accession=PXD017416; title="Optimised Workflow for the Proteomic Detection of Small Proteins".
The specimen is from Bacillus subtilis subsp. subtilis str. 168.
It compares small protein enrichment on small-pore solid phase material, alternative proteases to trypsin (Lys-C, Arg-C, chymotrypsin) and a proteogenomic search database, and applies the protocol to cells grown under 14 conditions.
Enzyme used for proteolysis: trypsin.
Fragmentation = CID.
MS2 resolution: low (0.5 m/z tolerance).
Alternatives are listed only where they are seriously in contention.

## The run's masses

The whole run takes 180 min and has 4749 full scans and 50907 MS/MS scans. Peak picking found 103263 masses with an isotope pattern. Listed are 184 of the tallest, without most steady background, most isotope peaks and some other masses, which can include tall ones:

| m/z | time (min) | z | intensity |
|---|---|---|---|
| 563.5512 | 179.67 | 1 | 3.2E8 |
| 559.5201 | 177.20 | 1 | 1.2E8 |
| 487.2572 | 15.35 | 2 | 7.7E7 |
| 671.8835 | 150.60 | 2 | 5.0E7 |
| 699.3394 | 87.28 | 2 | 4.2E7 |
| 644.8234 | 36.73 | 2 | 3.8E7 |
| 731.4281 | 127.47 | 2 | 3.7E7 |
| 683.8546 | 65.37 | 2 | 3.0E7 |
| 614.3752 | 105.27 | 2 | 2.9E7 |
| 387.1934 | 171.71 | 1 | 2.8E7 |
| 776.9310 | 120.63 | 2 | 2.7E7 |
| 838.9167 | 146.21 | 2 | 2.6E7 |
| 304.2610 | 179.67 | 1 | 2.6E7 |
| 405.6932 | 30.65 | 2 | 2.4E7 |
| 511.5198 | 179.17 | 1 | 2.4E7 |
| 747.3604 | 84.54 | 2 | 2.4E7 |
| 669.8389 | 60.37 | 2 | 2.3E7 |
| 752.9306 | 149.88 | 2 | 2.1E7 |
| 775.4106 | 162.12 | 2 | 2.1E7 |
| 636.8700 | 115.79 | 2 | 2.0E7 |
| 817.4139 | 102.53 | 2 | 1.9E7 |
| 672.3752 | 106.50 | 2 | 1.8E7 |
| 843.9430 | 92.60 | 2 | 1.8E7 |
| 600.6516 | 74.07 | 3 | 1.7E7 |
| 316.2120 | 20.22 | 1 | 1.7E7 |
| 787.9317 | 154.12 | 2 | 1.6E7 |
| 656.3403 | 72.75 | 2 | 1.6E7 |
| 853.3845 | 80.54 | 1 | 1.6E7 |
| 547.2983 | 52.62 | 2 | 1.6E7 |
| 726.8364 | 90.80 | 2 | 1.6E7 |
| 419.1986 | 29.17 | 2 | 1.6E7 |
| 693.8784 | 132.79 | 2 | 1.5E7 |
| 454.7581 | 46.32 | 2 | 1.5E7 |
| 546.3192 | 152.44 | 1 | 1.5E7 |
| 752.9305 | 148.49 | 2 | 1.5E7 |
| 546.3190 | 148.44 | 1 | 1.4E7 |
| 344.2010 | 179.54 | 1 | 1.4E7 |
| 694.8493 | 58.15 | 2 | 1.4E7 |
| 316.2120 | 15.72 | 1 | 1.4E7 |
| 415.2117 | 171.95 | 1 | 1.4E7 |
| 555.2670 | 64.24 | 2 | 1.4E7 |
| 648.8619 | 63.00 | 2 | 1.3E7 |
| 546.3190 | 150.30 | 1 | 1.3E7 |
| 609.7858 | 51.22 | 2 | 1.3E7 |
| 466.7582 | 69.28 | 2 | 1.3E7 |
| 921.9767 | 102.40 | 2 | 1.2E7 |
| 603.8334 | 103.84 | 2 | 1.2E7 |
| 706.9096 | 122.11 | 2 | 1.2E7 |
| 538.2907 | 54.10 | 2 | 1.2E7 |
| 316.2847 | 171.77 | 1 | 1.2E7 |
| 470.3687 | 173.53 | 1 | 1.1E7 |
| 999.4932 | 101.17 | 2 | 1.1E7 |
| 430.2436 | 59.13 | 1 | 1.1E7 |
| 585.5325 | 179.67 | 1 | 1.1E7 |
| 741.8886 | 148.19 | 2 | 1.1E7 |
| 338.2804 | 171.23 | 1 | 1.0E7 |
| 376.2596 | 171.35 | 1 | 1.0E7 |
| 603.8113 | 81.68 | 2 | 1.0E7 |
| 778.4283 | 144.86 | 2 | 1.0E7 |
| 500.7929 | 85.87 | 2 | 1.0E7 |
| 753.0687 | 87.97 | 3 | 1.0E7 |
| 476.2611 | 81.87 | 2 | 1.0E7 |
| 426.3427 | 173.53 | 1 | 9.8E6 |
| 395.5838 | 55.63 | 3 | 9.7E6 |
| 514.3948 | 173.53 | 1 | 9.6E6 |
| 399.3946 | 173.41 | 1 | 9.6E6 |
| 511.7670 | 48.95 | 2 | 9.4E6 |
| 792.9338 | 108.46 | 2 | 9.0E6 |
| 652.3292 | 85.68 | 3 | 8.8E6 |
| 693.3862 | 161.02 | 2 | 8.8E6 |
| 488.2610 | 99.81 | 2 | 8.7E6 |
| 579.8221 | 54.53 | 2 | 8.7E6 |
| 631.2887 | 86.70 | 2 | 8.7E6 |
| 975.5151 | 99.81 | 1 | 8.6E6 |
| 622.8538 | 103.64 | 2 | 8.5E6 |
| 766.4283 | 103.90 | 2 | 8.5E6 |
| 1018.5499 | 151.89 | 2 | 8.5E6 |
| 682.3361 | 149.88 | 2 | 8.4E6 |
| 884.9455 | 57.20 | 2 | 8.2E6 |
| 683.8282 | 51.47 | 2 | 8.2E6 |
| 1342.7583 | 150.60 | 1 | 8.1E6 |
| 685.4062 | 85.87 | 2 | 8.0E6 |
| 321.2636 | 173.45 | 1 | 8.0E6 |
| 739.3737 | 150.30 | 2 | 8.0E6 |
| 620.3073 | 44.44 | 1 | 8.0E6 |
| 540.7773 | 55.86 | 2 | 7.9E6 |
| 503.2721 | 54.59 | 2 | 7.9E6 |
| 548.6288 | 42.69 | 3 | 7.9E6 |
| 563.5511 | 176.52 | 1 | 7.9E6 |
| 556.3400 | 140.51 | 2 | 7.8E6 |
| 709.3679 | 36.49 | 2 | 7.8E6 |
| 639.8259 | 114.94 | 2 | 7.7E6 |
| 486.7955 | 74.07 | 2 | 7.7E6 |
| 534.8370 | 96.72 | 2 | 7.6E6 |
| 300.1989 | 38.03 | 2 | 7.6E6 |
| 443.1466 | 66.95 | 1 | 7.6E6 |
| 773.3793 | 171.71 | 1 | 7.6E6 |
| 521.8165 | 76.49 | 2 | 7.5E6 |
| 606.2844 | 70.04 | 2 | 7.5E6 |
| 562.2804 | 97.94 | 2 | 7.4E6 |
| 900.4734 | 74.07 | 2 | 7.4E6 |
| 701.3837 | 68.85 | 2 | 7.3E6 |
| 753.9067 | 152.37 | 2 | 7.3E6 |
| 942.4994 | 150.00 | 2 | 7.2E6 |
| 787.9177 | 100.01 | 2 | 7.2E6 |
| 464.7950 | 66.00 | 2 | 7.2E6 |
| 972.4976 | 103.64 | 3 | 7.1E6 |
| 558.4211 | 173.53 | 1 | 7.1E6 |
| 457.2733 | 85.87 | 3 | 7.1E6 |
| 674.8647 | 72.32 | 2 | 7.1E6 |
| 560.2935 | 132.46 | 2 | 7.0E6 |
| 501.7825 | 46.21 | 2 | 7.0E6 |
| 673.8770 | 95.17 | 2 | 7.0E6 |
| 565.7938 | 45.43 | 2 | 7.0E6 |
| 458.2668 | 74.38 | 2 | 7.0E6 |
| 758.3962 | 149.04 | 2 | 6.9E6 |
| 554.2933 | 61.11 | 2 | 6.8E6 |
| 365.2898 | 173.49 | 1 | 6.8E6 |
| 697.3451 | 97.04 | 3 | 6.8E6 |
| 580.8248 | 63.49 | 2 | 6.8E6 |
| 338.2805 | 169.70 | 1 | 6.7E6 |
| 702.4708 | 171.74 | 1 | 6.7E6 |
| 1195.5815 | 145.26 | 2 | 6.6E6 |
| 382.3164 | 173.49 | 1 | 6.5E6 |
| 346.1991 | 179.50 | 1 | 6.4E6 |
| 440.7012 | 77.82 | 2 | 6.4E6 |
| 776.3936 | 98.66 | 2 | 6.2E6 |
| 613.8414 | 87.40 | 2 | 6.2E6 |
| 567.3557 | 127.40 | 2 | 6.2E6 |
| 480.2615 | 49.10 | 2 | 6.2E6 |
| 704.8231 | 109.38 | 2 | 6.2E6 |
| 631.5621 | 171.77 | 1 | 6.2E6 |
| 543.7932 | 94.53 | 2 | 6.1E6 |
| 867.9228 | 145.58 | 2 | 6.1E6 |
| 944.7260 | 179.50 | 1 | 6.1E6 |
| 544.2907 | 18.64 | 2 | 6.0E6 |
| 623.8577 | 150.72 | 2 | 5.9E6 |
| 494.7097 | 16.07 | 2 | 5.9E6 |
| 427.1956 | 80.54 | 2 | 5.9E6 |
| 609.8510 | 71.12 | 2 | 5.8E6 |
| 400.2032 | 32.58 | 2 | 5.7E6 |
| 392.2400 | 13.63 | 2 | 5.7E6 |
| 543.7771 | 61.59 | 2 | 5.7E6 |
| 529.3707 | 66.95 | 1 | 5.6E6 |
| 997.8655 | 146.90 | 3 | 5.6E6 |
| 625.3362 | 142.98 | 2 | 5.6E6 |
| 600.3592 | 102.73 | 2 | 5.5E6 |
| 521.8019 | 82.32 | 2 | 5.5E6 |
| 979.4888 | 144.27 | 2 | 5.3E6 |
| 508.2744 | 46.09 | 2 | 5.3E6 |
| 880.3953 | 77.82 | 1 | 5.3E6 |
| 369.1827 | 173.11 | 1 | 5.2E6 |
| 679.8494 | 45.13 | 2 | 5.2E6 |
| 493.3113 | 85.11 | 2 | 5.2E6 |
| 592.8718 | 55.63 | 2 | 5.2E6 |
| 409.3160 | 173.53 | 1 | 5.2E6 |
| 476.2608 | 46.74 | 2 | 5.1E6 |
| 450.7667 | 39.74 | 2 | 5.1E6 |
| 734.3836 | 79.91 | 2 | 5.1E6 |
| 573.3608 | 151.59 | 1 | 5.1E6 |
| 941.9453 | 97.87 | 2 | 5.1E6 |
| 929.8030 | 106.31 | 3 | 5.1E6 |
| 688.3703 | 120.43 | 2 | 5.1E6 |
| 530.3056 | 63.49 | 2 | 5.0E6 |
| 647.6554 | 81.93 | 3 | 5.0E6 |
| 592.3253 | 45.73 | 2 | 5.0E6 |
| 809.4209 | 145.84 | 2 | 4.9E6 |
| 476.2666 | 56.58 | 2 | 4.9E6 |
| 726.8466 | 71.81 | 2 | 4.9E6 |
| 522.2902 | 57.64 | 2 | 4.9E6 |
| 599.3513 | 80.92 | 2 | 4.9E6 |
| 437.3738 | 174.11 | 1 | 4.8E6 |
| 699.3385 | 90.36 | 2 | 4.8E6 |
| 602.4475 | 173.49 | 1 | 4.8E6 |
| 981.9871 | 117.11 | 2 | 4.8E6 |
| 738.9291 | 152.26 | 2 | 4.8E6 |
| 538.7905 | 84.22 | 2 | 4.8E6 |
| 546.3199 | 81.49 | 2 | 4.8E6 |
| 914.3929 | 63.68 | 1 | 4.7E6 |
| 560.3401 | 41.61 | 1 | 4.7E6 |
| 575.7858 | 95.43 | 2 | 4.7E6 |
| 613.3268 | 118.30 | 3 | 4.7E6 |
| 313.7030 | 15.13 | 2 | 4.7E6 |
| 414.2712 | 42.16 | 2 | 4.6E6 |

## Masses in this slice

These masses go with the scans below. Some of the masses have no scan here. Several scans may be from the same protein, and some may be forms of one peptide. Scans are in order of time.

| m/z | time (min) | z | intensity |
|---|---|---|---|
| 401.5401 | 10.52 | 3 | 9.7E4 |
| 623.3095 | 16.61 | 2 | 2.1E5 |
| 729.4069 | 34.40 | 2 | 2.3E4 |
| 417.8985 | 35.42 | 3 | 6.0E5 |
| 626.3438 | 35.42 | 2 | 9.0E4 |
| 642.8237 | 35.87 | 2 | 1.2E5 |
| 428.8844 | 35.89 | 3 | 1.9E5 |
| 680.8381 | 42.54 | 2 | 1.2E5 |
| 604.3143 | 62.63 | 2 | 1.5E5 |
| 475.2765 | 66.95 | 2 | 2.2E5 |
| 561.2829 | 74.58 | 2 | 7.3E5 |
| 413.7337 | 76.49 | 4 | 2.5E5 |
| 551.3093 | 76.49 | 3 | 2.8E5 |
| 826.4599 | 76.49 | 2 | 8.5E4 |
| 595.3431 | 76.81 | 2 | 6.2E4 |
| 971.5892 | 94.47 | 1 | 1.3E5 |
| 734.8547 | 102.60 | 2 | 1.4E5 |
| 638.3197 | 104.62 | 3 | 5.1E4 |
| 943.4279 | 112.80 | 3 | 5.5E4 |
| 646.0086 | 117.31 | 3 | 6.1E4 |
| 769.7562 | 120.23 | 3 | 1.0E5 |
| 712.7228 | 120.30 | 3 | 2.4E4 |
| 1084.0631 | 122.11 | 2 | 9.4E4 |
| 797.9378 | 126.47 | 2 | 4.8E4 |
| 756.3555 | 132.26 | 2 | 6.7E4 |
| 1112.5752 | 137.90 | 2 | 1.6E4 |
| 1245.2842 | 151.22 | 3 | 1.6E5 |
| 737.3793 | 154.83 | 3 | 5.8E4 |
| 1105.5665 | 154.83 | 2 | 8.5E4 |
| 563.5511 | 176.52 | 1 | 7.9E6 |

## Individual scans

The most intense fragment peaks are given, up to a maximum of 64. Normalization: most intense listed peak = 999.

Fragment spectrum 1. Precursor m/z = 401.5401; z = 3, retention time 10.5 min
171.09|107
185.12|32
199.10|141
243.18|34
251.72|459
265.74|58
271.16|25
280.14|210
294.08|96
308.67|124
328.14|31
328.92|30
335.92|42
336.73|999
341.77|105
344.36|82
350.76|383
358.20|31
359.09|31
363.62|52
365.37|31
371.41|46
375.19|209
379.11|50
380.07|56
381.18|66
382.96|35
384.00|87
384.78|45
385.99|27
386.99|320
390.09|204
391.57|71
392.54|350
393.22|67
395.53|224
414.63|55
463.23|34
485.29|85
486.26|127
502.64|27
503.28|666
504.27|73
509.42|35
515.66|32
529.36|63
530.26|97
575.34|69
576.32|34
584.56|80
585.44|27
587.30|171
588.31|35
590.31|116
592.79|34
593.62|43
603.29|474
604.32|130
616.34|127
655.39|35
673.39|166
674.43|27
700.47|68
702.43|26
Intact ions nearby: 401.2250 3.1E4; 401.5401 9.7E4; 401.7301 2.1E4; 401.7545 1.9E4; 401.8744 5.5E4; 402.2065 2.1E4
Interpreted peaks: {"375.19": "y3 +NNK", "503.28": "y4 +Q", "616.34": "y5 +I", "308.67": "y5^2", "673.39": "y6 +G", "386.99": "y7^2 +V", "271.16": "b3 +GGR", "530.26": "b5 +C[Carbamidomethyl]V", "265.74": "b5^2", "587.30": "b6 +G", "294.08": "b6^2", "700.47": "b7 +I", "350.76": "b7^2", "485.29": "y4-H2O", "486.26": "y4-NH3", "341.77": "b7-H2O^2", "395.53": "precursor-H2O^3", "504.27": "y4 M+1", "588.31": "b6 M+1", "674.43": "y6 M+1"}
Hits:
#1 GGRC[Carbamidomethyl]VGIQNNK, probability 99%
Protein: ATP-dependent 6-phosphofructokinase (pfkA, O34529)

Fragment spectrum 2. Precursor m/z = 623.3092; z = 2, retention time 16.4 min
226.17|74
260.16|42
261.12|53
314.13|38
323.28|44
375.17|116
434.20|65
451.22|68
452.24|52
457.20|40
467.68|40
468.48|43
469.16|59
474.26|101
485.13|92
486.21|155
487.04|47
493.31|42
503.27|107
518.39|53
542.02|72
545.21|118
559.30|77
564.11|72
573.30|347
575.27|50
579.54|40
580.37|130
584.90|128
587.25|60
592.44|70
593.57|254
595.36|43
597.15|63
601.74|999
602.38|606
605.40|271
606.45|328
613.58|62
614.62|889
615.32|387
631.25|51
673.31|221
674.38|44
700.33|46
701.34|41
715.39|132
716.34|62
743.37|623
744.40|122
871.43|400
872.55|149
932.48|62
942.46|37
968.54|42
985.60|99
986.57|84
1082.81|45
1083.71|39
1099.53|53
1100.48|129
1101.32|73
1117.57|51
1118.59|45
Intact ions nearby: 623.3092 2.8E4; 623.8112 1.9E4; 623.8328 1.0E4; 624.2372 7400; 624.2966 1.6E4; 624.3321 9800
Against scan 1, the neutral mass is about 43.01 Da heavier. The peaks in common include scan 1's y3, y4 and y6. Moved by the same mass: that scan's b3 to 314.13, b5 to 573.30, b7 to 743.37.
Interpreted peaks: {"261.12": "y2 +NK", "375.17": "y3 +N", "503.27": "y4 +Q", "673.31": "y6 +GI", "932.48": "y8 +C[Carbamidomethyl]V", "314.13": "b3 +[Carbamyl]-GGR", "474.26": "b4 +C[Carbamidomethyl]", "573.30": "b5 +V", "743.37": "b7 +GI", "871.43": "b8 +Q", "985.60": "b9 +N", "1099.53": "b10 +N", "486.21": "y4-NH3", "457.20": "b4-NH3", "968.54": "b9-NH3", "715.39": "a7", "545.21": "y9^2 or a5", "614.62": "precursor-H2O^2", "487.04": "y4-NH3 M+1", "674.38": "y6 M+1", "744.40": "b7 M+1", "872.55": "b8 M+1"}
Hits:
#1 [Carbamyl]-GGRC[Carbamidomethyl]VGIQNNK, probability 85%
#2 something unlisted, probability 15%
Protein: ATP-dependent 6-phosphofructokinase (pfkA, O34529)

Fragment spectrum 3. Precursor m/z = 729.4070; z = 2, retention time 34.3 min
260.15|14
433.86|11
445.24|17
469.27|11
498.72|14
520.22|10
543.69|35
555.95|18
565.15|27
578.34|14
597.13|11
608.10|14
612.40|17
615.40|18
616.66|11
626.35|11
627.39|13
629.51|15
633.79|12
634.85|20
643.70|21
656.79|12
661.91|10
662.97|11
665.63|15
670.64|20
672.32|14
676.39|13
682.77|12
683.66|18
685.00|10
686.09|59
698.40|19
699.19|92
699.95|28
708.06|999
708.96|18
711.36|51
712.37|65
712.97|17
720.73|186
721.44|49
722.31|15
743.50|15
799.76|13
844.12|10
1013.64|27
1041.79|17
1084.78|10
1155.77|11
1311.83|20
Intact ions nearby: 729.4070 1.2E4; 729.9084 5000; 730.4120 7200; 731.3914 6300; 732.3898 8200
Interpreted peaks: {"543.69": "y10^2", "1013.64": "b9", "720.73": "precursor-H2O^2"}
Hits:
#1 [Carbamyl]-TVEGREKGIANLK, probability 25%
#2 something unlisted, probability 75%
Protein: ATP-dependent 6-phosphofructokinase (pfkA, O34529), if the peptide is right

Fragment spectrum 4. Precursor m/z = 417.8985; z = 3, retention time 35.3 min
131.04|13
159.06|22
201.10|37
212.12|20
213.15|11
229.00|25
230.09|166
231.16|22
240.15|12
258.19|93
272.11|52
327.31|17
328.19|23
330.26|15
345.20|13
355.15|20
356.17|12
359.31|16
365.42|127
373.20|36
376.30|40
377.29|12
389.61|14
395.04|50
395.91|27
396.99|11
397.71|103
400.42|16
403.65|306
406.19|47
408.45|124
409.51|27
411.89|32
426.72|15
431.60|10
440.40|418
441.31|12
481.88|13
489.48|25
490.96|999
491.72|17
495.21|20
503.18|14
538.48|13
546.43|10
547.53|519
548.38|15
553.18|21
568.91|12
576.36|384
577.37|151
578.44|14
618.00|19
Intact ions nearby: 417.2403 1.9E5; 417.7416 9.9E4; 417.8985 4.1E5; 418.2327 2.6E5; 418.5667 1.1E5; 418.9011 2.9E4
Interpreted peaks: {"440.40": "y7^2", "490.96": "y8^2 +T", "547.53": "y9^2 +I", "365.42": "y9^3", "159.06": "b1 +[Carbamyl]-D", "272.11": "b2 +I", "373.20": "b3 +T", "355.15": "b3-H2O"}
Hits:
#1 [Carbamyl]-DITGYRSIRK, probability 85%
#2 something unlisted, probability 15%
Protein: Putative cysteine protease YraA (yraA, O06006)

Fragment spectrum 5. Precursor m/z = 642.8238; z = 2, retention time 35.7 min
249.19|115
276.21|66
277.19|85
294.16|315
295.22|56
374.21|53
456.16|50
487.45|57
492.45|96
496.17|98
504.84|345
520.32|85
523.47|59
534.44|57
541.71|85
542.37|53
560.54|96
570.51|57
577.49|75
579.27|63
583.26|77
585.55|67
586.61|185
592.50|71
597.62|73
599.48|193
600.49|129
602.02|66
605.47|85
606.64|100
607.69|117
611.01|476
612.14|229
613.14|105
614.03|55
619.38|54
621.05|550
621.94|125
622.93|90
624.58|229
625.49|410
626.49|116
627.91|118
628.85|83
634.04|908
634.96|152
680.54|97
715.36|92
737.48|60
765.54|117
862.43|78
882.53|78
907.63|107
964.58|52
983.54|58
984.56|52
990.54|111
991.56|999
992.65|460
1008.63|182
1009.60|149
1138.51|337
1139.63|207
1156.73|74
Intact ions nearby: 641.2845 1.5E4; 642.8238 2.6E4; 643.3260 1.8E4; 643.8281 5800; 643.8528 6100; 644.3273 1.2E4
Interpreted peaks: {"294.16": "y2 +FK", "520.32": "y4 +PE", "680.54": "y5 +C[Carbamidomethyl]", "907.63": "y7 +AR", "1008.63": "y8 +T", "504.84": "y8^2", "586.61": "y9^2 +Y", "277.19": "b2 +LY", "605.47": "b5 +TAR", "765.54": "b6 +C[Carbamidomethyl]", "862.43": "b7 +P", "991.56": "b8 +E", "1138.51": "b9 +F", "276.21": "y2-H2O", "990.54": "y8-H2O", "249.19": "a2", "737.48": "a6", "634.04": "precursor-H2O^2", "992.65": "b8 M+1", "1009.60": "y8 M+1", "1139.63": "b9 M+1"}
Hits:
#1 LYTARC[Carbamidomethyl]PEFK, probability 99%
Protein: ATP-dependent 6-phosphofructokinase (pfkA, O34529)

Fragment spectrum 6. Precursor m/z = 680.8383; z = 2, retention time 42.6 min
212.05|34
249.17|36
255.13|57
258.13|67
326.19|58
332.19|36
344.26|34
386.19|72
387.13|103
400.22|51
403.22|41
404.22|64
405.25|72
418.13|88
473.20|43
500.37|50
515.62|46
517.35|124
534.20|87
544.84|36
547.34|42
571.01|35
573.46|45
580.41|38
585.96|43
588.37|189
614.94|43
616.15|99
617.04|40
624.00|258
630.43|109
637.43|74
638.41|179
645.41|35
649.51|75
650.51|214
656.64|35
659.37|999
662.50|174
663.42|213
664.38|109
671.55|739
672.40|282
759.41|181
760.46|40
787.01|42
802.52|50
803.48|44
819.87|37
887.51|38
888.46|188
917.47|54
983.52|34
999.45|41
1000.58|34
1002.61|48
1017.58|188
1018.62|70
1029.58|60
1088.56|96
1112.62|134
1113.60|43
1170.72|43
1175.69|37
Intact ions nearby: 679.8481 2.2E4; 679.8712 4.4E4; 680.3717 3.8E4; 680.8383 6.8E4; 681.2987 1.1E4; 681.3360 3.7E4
Interpreted peaks: {"332.19": "y3 +GKK", "403.22": "y4 +A", "517.35": "y5 +N", "630.43": "y6 +L", "759.41": "y7 +E", "888.46": "y8 +E", "1017.58": "y9 +E", "1088.56": "y10 +A", "544.84": "y10^2", "1175.69": "y11 +S", "588.37": "y11^2", "624.00": "y12^2 +A", "344.26": "b4", "473.20": "b5 +E", "1029.58": "b10", "258.13": "y2-NH3", "386.19": "y4-NH3", "999.45": "y9-H2O", "255.13": "b3-H2O", "326.19": "b4-H2O", "671.55": "precursor-H2O^2", "760.46": "y7 M+1", "1018.62": "y9 M+1"}
Hits:
#1 [Carbamyl]-AASAEEELNAGKK, probability 90%
Protein: Ribosomal RNA small subunit methyltransferase G (rsmG, P25813)

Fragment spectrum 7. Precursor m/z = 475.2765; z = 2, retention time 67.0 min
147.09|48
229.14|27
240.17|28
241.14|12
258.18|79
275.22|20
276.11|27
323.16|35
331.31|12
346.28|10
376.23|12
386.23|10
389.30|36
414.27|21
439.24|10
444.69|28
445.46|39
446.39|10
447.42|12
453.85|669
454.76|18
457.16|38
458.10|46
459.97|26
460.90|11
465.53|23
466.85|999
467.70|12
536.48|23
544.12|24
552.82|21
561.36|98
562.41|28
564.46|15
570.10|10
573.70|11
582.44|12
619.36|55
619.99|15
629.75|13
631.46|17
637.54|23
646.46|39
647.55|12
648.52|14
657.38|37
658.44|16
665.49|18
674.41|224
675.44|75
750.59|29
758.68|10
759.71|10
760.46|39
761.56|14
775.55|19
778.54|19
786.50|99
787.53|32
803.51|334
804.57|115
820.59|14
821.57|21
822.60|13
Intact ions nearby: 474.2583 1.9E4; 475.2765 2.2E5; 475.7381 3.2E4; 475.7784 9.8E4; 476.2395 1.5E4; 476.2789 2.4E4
Interpreted peaks: {"147.09": "y1 +K", "276.11": "y2 +E", "389.30": "y3 +L", "536.48": "y4 +F", "637.54": "y5 +T", "750.59": "y6 +I", "414.27": "b3 +[Carbamyl]-RIT", "561.36": "b4 +F", "674.41": "b5 +L", "803.51": "b6 +E", "258.18": "y2-H2O", "619.36": "y5-H2O", "657.38": "b5-NH3", "786.50": "b6-NH3", "646.46": "a5", "562.41": "b4 M+1", "658.44": "b5-NH3 M+1", "675.44": "b5 M+1", "787.53": "b6-NH3 M+1", "804.57": "b6 M+1"}
Hits:
#1 [Carbamyl]-RITFLEK, probability 85%
#2 something unlisted, probability 15%
Protein: Ribosomal RNA small subunit methyltransferase G (rsmG, P25813)

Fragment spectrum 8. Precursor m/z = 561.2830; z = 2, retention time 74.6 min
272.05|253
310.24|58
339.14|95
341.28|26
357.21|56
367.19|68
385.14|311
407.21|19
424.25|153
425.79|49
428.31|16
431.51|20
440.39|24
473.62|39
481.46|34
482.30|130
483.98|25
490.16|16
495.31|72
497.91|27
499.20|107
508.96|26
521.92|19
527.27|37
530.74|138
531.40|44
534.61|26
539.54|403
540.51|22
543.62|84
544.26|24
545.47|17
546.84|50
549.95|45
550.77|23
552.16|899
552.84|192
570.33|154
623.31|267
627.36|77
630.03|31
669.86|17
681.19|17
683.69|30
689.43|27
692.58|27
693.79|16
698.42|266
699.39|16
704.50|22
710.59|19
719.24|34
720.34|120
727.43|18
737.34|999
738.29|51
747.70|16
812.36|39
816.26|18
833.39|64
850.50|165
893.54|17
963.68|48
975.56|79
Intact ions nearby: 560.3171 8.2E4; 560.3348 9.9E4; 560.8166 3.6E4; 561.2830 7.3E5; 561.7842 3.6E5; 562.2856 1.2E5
Interpreted peaks: {"310.24": "y2 +YK", "424.25": "y3 +N", "495.31": "y4 +A", "623.31": "y6 +AG", "737.34": "y7 +N", "850.50": "y8 +I", "425.79": "y8^2", "963.68": "y9 +L", "272.05": "b2 +[Carbamyl]-DL", "385.14": "b3 +I", "499.20": "b4 +N", "570.33": "b5 +A", "627.36": "b6 +G", "698.42": "b7 +A", "812.36": "b8 +N", "975.56": "b9 +Y", "720.34": "y7-NH3", "833.39": "y8-NH3", "367.19": "b3-H2O", "482.30": "b4-NH3", "357.21": "a3", "699.39": "b7 M+1", "738.29": "y7 M+1"}
Hits:
#1 [Carbamyl]-DLINAGANYK, probability 85%
#2 something unlisted, probability 15%
Protein: Putative cysteine protease YraA (yraA, O06006)

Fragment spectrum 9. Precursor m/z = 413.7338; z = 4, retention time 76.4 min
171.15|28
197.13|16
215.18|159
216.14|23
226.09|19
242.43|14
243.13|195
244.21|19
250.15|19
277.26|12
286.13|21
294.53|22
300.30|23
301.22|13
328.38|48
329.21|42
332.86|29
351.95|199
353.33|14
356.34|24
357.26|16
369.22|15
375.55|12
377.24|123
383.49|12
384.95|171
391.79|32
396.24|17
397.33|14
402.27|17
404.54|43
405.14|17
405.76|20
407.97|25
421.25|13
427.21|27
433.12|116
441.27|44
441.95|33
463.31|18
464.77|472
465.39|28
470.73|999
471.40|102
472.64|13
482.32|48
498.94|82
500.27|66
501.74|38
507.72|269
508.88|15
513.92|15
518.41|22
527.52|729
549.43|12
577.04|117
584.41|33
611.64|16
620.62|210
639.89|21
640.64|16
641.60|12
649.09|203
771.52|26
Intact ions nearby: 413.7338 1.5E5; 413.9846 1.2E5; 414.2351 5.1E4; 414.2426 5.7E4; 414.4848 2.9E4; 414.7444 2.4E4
Interpreted peaks: {"441.27": "y8^2", "498.94": "y9^2 +D", "527.52": "y10^2 +G", "351.95": "y10^3", "577.04": "y11^2 +V", "620.62": "y12^2 +S", "649.09": "y13^2 +G", "470.73": "y14^3 +L", "243.13": "b2 +LE", "356.34": "b3 +L", "771.52": "b8", "464.77": "y14-H2O^3", "482.32": "b5-H2O", "377.24": "b8-H2O^2", "215.18": "a2", "384.95": "y7^2 or y11^3"}
Hits:
#1 LELGSVGDIIHRGGTK, probability 99%
Protein: ATP-dependent 6-phosphofructokinase (pfkA, O34529)

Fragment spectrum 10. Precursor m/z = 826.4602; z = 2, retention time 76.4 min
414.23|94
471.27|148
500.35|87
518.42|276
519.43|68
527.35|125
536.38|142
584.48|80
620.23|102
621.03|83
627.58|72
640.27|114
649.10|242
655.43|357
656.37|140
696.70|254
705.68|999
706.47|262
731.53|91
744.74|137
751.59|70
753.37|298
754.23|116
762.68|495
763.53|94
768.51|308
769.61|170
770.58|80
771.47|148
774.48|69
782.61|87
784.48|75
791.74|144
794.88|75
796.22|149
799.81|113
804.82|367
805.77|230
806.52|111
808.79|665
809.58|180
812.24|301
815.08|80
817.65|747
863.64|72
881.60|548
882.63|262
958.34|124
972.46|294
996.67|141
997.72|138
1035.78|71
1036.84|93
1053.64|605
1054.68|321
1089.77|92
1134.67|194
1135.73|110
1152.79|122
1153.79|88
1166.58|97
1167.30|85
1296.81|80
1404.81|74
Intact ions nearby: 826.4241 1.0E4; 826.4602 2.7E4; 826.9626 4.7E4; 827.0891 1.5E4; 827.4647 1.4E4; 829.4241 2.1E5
Same neutral mass as scan 9, at another charge and at about the same time. The peaks in common include that scan's b8, y10^2 and y13^2.
Interpreted peaks: {"518.42": "y5", "655.43": "y6 +H", "768.51": "y7 +I", "881.60": "y8 +I", "996.67": "y9 +D", "1053.64": "y10 +G", "527.35": "y10^2", "1152.79": "y11 +V", "1296.81": "y13 +GS", "649.10": "y13^2", "705.68": "y14^2 +L", "500.35": "b5", "656.37": "b7 +VG", "771.47": "b8 +D", "1134.67": "b11 +IIH", "1404.81": "b14 +RGG", "751.59": "y7-NH3", "863.64": "y8-H2O", "753.37": "b8-H2O or b15^2", "817.65": "precursor-H2O^2", "519.43": "y5 M+1", "769.61": "y7 M+1", "882.63": "y8 M+1", "1054.68": "y10 M+1", "1153.79": "y11 M+1"}
Hits:
#1 LELGSVGDIIHRGGTK, probability 99%
Protein: ATP-dependent 6-phosphofructokinase (pfkA, O34529)

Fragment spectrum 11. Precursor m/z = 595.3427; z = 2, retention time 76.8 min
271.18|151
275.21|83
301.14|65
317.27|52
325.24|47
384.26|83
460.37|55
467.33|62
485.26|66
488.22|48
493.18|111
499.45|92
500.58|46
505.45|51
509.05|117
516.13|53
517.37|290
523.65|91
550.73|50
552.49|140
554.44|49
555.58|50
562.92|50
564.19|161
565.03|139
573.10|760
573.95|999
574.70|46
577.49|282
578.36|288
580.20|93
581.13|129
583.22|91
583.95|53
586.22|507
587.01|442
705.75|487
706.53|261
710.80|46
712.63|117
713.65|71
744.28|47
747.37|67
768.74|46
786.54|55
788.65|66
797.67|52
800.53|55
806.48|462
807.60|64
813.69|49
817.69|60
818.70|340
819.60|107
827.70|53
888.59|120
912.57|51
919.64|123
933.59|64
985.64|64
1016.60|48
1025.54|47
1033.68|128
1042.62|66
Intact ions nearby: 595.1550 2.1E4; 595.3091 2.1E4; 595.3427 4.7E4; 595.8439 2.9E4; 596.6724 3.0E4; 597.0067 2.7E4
Interpreted peaks: {"275.21": "y2 +KK", "505.45": "y4 +TE", "806.48": "y7 +TSI", "919.64": "y8 +L", "460.37": "y8^2", "1033.68": "y9 +N", "517.37": "y9^2", "271.18": "b2 +[Carbamyl]-IN", "384.26": "b3 +L", "485.26": "b4 +T", "786.54": "b7 +SIT", "1016.60": "y9-NH3", "467.33": "b4-H2O", "554.44": "b5-H2O", "586.22": "precursor-H2O^2", "807.60": "y7 M+1"}
Hits:
#1 [Carbamyl]-INLTSITEKK, probability 85%
#2 something unlisted, probability 15%
Protein: Ribosomal RNA small subunit methyltransferase G (rsmG, P25813)

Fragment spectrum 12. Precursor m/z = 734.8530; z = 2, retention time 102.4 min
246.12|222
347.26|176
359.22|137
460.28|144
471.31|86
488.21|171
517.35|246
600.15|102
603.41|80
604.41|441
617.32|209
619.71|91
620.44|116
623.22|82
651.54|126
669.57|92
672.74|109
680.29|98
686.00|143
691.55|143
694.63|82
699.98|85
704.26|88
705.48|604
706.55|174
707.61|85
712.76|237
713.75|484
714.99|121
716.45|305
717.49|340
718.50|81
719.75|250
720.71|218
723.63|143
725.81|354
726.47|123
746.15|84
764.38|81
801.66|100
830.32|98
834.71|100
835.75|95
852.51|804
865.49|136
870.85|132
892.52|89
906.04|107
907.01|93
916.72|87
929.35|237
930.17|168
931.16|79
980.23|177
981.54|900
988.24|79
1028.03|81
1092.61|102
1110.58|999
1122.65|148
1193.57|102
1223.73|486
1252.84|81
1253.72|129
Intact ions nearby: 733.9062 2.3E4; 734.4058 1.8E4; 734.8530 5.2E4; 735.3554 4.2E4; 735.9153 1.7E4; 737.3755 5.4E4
Interpreted peaks: {"347.26": "y3 +AEK", "460.28": "y4 +L", "517.35": "y5 +G", "604.41": "y6 +S", "705.48": "y7 +T", "852.51": "y8 +F", "981.54": "y9 +E", "1110.58": "y10 +E", "1223.73": "y11 +I", "669.57": "y12^2 +N", "246.12": "b2 +MN", "359.22": "b3 +I", "488.21": "b4 +E", "617.32": "b5 +E", "764.38": "b6 +F", "865.49": "b7 +T", "1122.65": "b10 +SGL", "1193.57": "b11 +A", "1092.61": "y10-H2O", "603.41": "y11-H2O^2", "471.31": "b4-NH3", "725.81": "precursor-H2O^2", "706.55": "y7 M+1"}
Hits:
#1 MNIEEFTSGLAEK, probability 99%
Protein: Ribosomal RNA small subunit methyltransferase G (rsmG, P25813)

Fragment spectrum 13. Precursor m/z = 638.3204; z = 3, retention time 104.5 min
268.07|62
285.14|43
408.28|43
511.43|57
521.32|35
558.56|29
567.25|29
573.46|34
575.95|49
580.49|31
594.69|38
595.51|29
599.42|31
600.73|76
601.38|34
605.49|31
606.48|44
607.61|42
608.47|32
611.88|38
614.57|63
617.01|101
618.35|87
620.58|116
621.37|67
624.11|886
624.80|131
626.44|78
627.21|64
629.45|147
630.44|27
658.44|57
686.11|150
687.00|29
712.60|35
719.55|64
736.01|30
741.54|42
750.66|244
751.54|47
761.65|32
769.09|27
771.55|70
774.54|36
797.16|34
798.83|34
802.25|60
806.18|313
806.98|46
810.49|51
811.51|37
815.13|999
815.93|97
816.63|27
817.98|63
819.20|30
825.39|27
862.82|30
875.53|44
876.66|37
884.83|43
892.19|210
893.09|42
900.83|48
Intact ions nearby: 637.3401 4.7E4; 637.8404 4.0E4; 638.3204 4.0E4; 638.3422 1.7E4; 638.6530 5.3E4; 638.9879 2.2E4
Interpreted peaks: {"408.28": "y3 +FNK", "521.32": "y4 +L", "658.44": "y5 +H", "771.55": "y6 +L", "686.11": "y11^2", "750.66": "y12^2 +E", "815.13": "y13^2 +E", "806.18": "y13-H2O^2"}
Hits:
#1 LK[Carbamyl]EEGYESYLHLFNK, probability 55%
#2 [Carbamyl]-LKEEGYESYLHLFNK, probability 35%
Protein: Peptide methionine sulfoxide reductase MsrB (msrB, P54155)

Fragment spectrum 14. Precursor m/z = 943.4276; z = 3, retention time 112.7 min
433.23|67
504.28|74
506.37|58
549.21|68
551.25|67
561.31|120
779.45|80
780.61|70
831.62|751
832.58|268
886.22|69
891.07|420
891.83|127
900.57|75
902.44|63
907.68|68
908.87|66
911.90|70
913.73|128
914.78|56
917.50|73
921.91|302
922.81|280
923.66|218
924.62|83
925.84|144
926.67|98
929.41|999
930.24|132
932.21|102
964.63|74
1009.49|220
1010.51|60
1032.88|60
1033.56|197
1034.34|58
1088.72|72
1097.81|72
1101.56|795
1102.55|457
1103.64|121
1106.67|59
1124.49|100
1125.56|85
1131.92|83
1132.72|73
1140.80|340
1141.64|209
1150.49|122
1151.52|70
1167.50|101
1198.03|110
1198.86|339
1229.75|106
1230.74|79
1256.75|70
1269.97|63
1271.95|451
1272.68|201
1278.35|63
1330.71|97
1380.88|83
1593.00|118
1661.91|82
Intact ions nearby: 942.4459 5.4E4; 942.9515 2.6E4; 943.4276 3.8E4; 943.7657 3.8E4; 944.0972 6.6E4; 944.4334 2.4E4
Interpreted peaks: {"504.28": "y4", "1101.56": "y9", "551.25": "y9^2", "1229.75": "y10 +K", "1330.71": "y11 +T", "1661.91": "y14 +PSF", "831.62": "y14^2", "1032.88": "y17^2 +C[Carbamidomethyl]GW", "1140.80": "y19^2 +SQ", "1198.03": "y20^2 +D", "1271.95": "y21^2 +F", "891.07": "y22^3 +K", "549.21": "b4", "1167.50": "b9", "1150.49": "b9-NH3", "1102.55": "y9 M+1", "1151.52": "b9-NH3 M+1", "1230.74": "y10 M+1"}
Hits:
#1 [Carbamyl]-DKFDSQC[Carbamidomethyl]GWPSFTKPIEEEVEEK, probability 65%
#2 DK[Carbamyl]FDSQC[Carbamidomethyl]GWPSFTKPIEEEVEEK, probability 15%
#3 something unlisted, probability 20%
Protein: Peptide methionine sulfoxide reductase MsrB (msrB, P54155)

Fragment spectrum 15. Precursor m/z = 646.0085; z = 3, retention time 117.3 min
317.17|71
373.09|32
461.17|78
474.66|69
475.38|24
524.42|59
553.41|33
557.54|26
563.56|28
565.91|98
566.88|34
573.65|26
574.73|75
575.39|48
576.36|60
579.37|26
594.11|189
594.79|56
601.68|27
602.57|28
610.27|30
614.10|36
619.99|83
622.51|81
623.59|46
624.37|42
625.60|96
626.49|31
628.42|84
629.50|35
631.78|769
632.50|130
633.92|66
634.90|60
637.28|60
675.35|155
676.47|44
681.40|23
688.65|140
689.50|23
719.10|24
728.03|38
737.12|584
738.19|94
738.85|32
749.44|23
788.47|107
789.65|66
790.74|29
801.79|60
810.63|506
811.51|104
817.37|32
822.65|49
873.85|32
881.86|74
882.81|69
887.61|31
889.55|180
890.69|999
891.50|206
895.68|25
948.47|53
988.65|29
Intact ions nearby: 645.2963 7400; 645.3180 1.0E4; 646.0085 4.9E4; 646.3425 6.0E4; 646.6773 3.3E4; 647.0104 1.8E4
Interpreted peaks: {"576.36": "y5", "675.35": "y6 +V", "788.47": "y7 +I", "889.55": "y8 +T", "988.65": "y9 +V", "619.99": "y11^2 +LH", "688.65": "y12^2 +H", "737.12": "y13^2 +P", "810.63": "y14^2 +F", "890.69": "y15^2 +C[Carbamidomethyl]", "594.11": "y15^3", "317.17": "b2 +[Carbamyl]-IC[Carbamidomethyl]", "948.47": "b7", "524.42": "b8^2 +V", "631.78": "b10^2 +TI", "565.91": "b9-H2O^2", "622.51": "b10-H2O^2", "676.47": "y6 M+1", "789.65": "y7 M+1"}
Hits:
#1 [Carbamyl]-IC[Carbamidomethyl]FPHLHVTIVDSLNK, probability 85%
#2 something unlisted, probability 15%
Protein: Ribosomal RNA small subunit methyltransferase G (rsmG, P25813)

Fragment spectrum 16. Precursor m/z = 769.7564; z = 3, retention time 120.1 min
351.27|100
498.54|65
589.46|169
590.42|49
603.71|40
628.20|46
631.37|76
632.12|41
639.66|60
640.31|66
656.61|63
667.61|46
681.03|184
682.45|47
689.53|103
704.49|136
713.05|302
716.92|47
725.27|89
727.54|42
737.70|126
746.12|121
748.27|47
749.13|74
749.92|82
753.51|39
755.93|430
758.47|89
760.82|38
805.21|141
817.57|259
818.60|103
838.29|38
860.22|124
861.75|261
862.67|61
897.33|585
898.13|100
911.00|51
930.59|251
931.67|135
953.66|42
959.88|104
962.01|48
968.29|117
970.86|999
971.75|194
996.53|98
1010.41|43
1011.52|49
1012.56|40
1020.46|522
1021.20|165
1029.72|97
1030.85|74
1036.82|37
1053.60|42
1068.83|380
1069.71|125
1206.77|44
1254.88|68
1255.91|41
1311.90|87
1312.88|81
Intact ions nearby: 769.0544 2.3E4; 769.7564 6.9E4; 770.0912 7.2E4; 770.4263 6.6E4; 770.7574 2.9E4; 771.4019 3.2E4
Interpreted peaks: {"589.46": "y5", "704.49": "y6 +D", "817.57": "y7 +I", "930.59": "y8 +L", "1029.72": "y9 +V", "1254.88": "y11 +PQ", "628.20": "y11^2", "1311.90": "y12 +G", "656.61": "y12^2", "725.27": "y13^2 +H", "805.21": "y14^2 +C[Carbamidomethyl]", "861.75": "y15^2 +I", "897.33": "y16^2 +A", "970.86": "y17^2 +F", "1020.46": "y18^2 +V", "1068.83": "y19^2 +P", "713.05": "y19^3", "996.53": "b8", "1053.60": "b9 +G", "689.53": "b12^2 +PQV", "746.12": "b13^2 +L", "860.22": "b15^2 +ID", "968.29": "b17^2 +TD", "351.27": "b3-NH3", "682.45": "b6-NH3", "590.42": "y5 M+1", "818.60": "y7 M+1", "931.67": "y8 M+1", "1030.85": "y9 M+1", "1255.91": "y11 M+1", "1312.88": "y12 M+1"}
Hits:
#1 [Carbamyl]-KPVFAIC[Carbamidomethyl]HGPQVLIDTDLLK, probability 70%
#2 K[Carbamyl]PVFAIC[Carbamidomethyl]HGPQVLIDTDLLK, probability 15%
Protein: Putative cysteine protease YraA (yraA, O06006)

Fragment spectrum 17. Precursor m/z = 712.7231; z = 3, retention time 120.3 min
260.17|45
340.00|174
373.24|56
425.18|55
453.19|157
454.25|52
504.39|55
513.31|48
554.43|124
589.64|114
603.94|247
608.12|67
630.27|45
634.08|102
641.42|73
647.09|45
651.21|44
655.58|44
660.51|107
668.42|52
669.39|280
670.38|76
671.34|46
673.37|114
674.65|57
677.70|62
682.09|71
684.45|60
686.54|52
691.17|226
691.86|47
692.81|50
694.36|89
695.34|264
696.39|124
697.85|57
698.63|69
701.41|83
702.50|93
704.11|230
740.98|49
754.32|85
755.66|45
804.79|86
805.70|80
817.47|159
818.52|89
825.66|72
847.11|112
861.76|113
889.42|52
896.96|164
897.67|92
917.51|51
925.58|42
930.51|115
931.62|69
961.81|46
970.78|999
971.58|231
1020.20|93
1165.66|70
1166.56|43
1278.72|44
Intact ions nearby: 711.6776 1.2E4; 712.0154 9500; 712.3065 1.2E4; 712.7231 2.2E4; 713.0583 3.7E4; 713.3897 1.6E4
Interpreted peaks: {"260.17": "y2 +LK", "373.24": "y3 +L", "817.47": "y7", "930.51": "y8 +L", "804.79": "y14^2", "861.76": "y15^2 +I", "896.96": "y16^2 +A", "970.78": "y17^2 +F", "1020.20": "y18^2 +V", "554.43": "b10^2", "603.94": "b11^2 +V", "660.51": "b12^2 +L", "818.52": "y7 M+1", "931.62": "y8 M+1"}
Hits:
#1 PVFAIC[Carbamidomethyl]HGPQVLIDTDLLK, probability 99%
Protein: Putative cysteine protease YraA (yraA, O06006)

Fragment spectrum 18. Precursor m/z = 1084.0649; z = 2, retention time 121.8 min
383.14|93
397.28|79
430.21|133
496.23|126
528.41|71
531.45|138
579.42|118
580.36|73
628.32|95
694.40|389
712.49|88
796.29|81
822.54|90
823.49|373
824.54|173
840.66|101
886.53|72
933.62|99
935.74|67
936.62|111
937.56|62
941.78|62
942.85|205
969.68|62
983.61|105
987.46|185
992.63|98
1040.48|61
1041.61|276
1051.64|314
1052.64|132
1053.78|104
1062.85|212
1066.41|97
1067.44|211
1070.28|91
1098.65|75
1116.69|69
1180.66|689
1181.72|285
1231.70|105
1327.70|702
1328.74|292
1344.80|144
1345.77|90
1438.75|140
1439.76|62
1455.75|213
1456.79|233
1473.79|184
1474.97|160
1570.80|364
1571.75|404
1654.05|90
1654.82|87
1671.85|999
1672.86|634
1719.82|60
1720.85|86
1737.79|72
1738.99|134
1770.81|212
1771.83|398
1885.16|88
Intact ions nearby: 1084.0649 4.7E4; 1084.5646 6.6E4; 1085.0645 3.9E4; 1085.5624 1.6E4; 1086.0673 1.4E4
Interpreted peaks: {"430.21": "y4", "531.45": "y5 +T", "694.40": "y6 +Y", "823.49": "y7 +E", "936.62": "y8 +I", "1051.64": "y9 +D", "1180.66": "y10 +E", "1327.70": "y11 +F", "1455.75": "y12 +Q", "1570.80": "y13 +D", "1671.85": "y14 +T", "1770.81": "y15 +V", "942.85": "y16^2 +L", "397.28": "b4", "712.49": "b7 +VTD", "840.66": "b8 +Q", "1116.69": "b10 +FE", "1231.70": "b11 +D", "1344.80": "b12 +I", "1473.79": "b13 +E", "1737.79": "b15 +YT", "1438.75": "y12-NH3", "933.62": "y16-H2O^2", "579.42": "b6-H2O", "822.54": "b8-H2O", "969.68": "b9-H2O", "1098.65": "b10-H2O", "1456.79": "b13-NH3", "1719.82": "b15-H2O", "1720.85": "b15-NH3", "824.54": "y7 M+1", "937.56": "y8 M+1", "1052.64": "y9 M+1", "1181.72": "y10 M+1", "1328.74": "y11 M+1", "1345.77": "b12 M+1", "1439.76": "y12-NH3 M+1", "1474.97": "b13 M+1", "1571.75": "y13 M+1", "1672.86": "y14 M+1"}
Hits:
#1 IAVLVTDQFEDIEYTSPVK, probability 99%
Protein: Putative cysteine protease YraA (yraA, O06006)

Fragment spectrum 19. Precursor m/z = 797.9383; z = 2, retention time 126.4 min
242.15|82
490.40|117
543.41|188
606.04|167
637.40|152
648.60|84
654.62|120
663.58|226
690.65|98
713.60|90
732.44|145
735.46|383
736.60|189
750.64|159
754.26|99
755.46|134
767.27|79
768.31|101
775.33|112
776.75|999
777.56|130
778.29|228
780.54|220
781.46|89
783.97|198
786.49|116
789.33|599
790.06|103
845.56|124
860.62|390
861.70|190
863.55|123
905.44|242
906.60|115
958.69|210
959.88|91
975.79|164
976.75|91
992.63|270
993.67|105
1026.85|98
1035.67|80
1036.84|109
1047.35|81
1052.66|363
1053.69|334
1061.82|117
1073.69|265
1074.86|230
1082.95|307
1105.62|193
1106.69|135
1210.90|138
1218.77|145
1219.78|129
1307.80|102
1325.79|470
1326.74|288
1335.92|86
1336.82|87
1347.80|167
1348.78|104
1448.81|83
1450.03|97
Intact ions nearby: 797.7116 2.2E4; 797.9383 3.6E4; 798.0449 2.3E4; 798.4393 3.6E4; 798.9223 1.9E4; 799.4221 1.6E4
Interpreted peaks: {"490.40": "y4", "958.69": "y8", "1073.69": "y9 +D", "606.04": "y10^2 +H", "1325.79": "y11 +D", "663.58": "y11^2", "637.40": "b5", "863.55": "b7 +II", "992.63": "b8 +E", "1105.62": "b9 +I", "1218.77": "b10 +L", "1347.80": "b11 +E", "1448.81": "b12 +T", "1307.80": "y11-H2O", "732.44": "y6 or b6-H2O", "845.56": "y7 or b7-H2O", "789.33": "precursor-H2O^2", "959.88": "y8 M+1", "993.67": "b8 M+1", "1074.86": "y9 M+1", "1106.69": "b9 M+1", "1219.78": "b10 M+1", "1326.74": "y11 M+1", "1348.78": "b11 M+1"}
Hits:
#1 [Carbamidomethyl]-LVDHDIIEILETK, probability 60%
#2 something unlisted, probability 40%
Protein: ATP-dependent 6-phosphofructokinase (pfkA, O34529), if the peptide is right

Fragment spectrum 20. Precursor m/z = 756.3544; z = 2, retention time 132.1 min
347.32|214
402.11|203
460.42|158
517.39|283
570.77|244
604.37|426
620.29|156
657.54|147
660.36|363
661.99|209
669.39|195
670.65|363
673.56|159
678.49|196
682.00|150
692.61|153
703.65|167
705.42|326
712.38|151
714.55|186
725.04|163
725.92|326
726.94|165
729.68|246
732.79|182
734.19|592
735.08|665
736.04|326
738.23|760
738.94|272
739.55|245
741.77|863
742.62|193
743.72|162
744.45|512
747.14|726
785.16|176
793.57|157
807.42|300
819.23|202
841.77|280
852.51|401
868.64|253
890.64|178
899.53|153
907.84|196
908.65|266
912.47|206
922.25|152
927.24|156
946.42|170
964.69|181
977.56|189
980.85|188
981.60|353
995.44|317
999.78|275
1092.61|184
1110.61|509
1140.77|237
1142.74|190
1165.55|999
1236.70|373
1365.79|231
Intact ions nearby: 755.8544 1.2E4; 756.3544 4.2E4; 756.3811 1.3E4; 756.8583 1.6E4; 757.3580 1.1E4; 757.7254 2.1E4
Relative to scan 12, the neutral mass is about 43.00 Da heavier. Shared peaks include scan 12's y4, y5, y6, y7, y8, y9, y10 and y12^2. Moved by the same mass: scan 12's b3 to 402.11, b5 to 660.36, b6 to 807.42, b10 to 1165.55, b11 to 1236.70.
Interpreted peaks: {"347.32": "y3 +AEK", "460.42": "y4 +L", "517.39": "y5 +G", "604.37": "y6 +S", "705.42": "y7 +T", "852.51": "y8 +F", "981.60": "y9 +E", "1110.61": "y10 +E", "669.39": "y12^2 +NI", "402.11": "b3 +[Carbamyl]-MNI", "660.36": "b5 +EE", "807.42": "b6 +F", "995.44": "b8 +TS", "1165.55": "b10 +GL", "1236.70": "b11 +A", "1365.79": "b12 +E", "1092.61": "y10-H2O", "977.56": "b8-H2O", "747.14": "precursor-H2O^2"}
Hits:
#1 [Carbamyl]-MNIEEFTSGLAEK, probability 90%
Protein: Ribosomal RNA small subunit methyltransferase G (rsmG, P25813)

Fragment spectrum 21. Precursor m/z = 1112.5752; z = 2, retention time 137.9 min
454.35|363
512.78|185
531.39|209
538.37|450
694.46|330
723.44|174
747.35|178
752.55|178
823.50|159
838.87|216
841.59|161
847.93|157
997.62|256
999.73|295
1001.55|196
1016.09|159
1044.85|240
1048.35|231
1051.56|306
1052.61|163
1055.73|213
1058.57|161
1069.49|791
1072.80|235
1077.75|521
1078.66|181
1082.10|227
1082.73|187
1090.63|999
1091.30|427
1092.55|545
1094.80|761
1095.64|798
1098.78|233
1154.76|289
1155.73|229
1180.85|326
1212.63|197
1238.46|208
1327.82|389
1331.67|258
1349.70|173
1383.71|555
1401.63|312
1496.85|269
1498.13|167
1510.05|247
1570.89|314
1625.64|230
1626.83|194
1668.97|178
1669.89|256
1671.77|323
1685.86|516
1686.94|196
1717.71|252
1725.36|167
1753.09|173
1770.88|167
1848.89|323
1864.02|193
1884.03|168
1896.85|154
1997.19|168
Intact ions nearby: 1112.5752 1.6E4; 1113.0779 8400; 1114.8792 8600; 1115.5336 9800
Relative to scan 18, this peptide measures about 57.02 Da heavier. Shared peaks include that scan's y6, y7, y9, y10, y11, y13, y14 and y15. Moved by the same mass: that scan's b4 to 454.35, b12 to 1401.63.
Interpreted peaks: {"531.39": "y5", "694.46": "y6 +Y", "823.50": "y7 +E", "1051.56": "y9 +DI", "1180.85": "y10 +E", "1327.82": "y11 +F", "1570.89": "y13 +DQ", "1671.77": "y14 +T", "1770.88": "y15 +V", "1884.03": "y16 +L", "454.35": "b4", "1044.85": "b9", "1401.63": "b12 +EDI", "1383.71": "b12-H2O", "1864.02": "b16-H2O", "1052.61": "y9 M+1"}
Hits:
#1 [Carbamidomethyl]-IAVLVTDQFEDIEYTSPVK, probability 55%
#2 something unlisted, probability 45%
Protein: Putative cysteine protease YraA (yraA, O06006), if the peptide is right

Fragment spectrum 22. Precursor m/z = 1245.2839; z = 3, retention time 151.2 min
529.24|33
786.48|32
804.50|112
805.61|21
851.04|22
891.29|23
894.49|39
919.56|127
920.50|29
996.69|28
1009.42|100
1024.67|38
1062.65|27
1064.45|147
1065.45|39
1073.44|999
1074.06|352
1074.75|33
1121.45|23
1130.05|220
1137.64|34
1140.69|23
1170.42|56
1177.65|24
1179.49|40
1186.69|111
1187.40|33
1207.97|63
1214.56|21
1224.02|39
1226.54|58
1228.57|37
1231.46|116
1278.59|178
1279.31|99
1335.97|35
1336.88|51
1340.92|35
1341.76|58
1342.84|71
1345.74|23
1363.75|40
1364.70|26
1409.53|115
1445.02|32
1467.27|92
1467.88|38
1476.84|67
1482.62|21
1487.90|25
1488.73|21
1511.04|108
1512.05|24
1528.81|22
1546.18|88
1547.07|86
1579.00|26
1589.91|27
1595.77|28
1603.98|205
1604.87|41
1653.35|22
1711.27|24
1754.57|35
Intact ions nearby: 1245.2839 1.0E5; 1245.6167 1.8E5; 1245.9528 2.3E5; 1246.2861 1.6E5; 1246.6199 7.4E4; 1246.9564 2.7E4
Interpreted peaks: {"804.50": "y7", "919.56": "y8 +D", "1487.90": "y13", "1024.67": "y19^2", "1073.44": "y20^2 +P", "1130.05": "y21^2 +I", "1278.59": "y24^2 +ALL", "1335.97": "y25^2 +D", "1409.53": "y26^2 +F", "1546.18": "y29^2 +ASD", "529.24": "b5", "1064.45": "b10", "1179.49": "b11 +D", "1363.75": "b13 +AL", "1476.84": "b14 +L", "1589.91": "b15 +I", "786.48": "y7-H2O", "1345.74": "b13-H2O", "805.61": "y7 M+1", "920.50": "y8 M+1", "1065.45": "b10 M+1", "1364.70": "b13 M+1", "1488.73": "y13 M+1"}
Hits:
#1 [Carbamyl]-AISDVDASDFDALLIPGGFSPDLLRADDRPGEFAK, probability 35%
#2 something unlisted, probability 65%
Protein: Putative cysteine protease YraA (yraA, O06006), if the peptide is right

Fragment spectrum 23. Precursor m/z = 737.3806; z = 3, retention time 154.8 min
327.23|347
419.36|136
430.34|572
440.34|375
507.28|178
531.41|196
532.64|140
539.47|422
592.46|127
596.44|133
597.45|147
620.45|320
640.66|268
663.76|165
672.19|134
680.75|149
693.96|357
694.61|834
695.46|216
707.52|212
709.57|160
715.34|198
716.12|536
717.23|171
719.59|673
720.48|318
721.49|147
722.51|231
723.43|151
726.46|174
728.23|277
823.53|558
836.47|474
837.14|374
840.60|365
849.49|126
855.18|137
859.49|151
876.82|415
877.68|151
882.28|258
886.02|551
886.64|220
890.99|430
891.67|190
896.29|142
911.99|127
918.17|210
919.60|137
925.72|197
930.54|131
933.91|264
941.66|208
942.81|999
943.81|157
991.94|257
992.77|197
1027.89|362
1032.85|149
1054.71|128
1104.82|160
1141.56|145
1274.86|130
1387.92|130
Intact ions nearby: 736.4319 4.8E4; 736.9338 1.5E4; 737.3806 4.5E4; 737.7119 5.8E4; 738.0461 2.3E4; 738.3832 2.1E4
Relative to scan 18, this peptide measures about 43.00 Da heavier. Recurring here: scan 18's y4, y5, y7 and y16^2. Moved by the same mass: that scan's b4 to 440.34, b12 to 1387.92.
Interpreted peaks: {"430.34": "y4", "531.41": "y5 +T", "823.53": "y7 +EY", "836.47": "y14^2", "886.02": "y15^2 +V", "942.81": "y16^2 +L", "991.94": "y17^2 +V", "1027.89": "y18^2 +A", "327.23": "b3 +[Carbamyl]-IAV", "440.34": "b4 +L", "539.47": "b5 +V", "1387.92": "b12", "694.61": "b12^2", "840.60": "b14^2 +EY", "890.99": "b15^2 +T", "1032.85": "b18^2 +SPV", "919.60": "y8-NH3", "925.72": "b16-H2O^2"}
Hits:
#1 [Carbamyl]-IAVLVTDQFEDIEYTSPVK, probability 90%
Protein: Putative cysteine protease YraA (yraA, O06006)

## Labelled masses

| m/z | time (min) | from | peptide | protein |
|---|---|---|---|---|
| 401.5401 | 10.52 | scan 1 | GGRC[Carbamidomethyl]VGIQNNK | pfkA |
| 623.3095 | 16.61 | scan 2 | [Carbamyl]-GGRC[Carbamidomethyl]VGIQNNK | pfkA |
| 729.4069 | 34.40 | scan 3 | [Carbamyl]-TVEGREKGIANLK (only a guess) | pfkA, if the peptide is right |
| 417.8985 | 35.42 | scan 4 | [Carbamyl]-DITGYRSIRK | yraA |
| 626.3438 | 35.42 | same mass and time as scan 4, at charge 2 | [Carbamyl]-DITGYRSIRK | yraA |
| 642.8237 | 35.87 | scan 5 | LYTARC[Carbamidomethyl]PEFK | pfkA |
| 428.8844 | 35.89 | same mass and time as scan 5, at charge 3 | LYTARC[Carbamidomethyl]PEFK | pfkA |
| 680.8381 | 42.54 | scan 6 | [Carbamyl]-AASAEEELNAGKK | rsmG |
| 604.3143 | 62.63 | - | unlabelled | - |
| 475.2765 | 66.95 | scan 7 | [Carbamyl]-RITFLEK | rsmG |
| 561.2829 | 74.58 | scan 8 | [Carbamyl]-DLINAGANYK | yraA |
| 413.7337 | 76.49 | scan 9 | LELGSVGDIIHRGGTK | pfkA |
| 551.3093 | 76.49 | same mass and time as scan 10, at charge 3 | LELGSVGDIIHRGGTK | pfkA |
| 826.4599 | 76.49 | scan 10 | LELGSVGDIIHRGGTK | pfkA |
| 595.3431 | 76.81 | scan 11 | [Carbamyl]-INLTSITEKK | rsmG |
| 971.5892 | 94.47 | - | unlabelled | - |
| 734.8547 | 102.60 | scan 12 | MNIEEFTSGLAEK | rsmG |
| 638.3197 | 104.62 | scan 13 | LK[Carbamyl]EEGYESYLHLFNK (site uncertain) | msrB |
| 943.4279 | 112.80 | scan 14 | [Carbamyl]-DKFDSQC[Carbamidomethyl]GWPSFTKPIEEEVEEK (site uncertain) | msrB |
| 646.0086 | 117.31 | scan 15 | [Carbamyl]-IC[Carbamidomethyl]FPHLHVTIVDSLNK | rsmG |
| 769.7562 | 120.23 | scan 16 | [Carbamyl]-KPVFAIC[Carbamidomethyl]HGPQVLIDTDLLK (site uncertain) | yraA |
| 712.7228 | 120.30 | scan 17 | PVFAIC[Carbamidomethyl]HGPQVLIDTDLLK | yraA |
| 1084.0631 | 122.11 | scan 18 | IAVLVTDQFEDIEYTSPVK | yraA |
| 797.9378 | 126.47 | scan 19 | [Carbamidomethyl]-LVDHDIIEILETK (uncertain) | pfkA, if the peptide is right |
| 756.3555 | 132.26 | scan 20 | [Carbamyl]-MNIEEFTSGLAEK | rsmG |
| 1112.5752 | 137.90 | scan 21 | [Carbamidomethyl]-IAVLVTDQFEDIEYTSPVK (uncertain) | yraA, if the peptide is right |
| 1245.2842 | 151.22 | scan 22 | [Carbamyl]-AISDVDASDFDALLIPGGFSPDLLRADDRPGEFAK (only a guess) | yraA, if the peptide is right |
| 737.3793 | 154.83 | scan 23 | [Carbamyl]-IAVLVTDQFEDIEYTSPVK | yraA |
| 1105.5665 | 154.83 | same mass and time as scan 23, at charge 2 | [Carbamyl]-IAVLVTDQFEDIEYTSPVK | yraA |
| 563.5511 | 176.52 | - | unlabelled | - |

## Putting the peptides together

- Scans 1, 2, 5, 9 and 10: 3 peptides of ATP-dependent 6-phosphofructokinase (pfkA, O34529). These scans cover residues 52-77 and 280-290 of its 319 residues. Scans 3 and 19 may belong here too.
- Scans 4, 8, 16, 17, 18 and 23: 5 peptides of Putative cysteine protease YraA (yraA, O06006). These scans cover residues 5-23, 97-116 and 119-138 of its 169 residues. Scans 21 and 22 may belong here too.
- Scans 6, 7, 11, 12, 15 and 20: 5 peptides of Ribosomal RNA small subunit methyltransferase G (rsmG, P25813). These scans cover residues 1-13, 39-48, 89-111 and 174-186 of its 239 residues.
- Scans 13 and 14: 2 peptides of Peptide methionine sulfoxide reductase MsrB (msrB, P54155). These scans cover residues 56-78 and 129-143 of its 143 residues.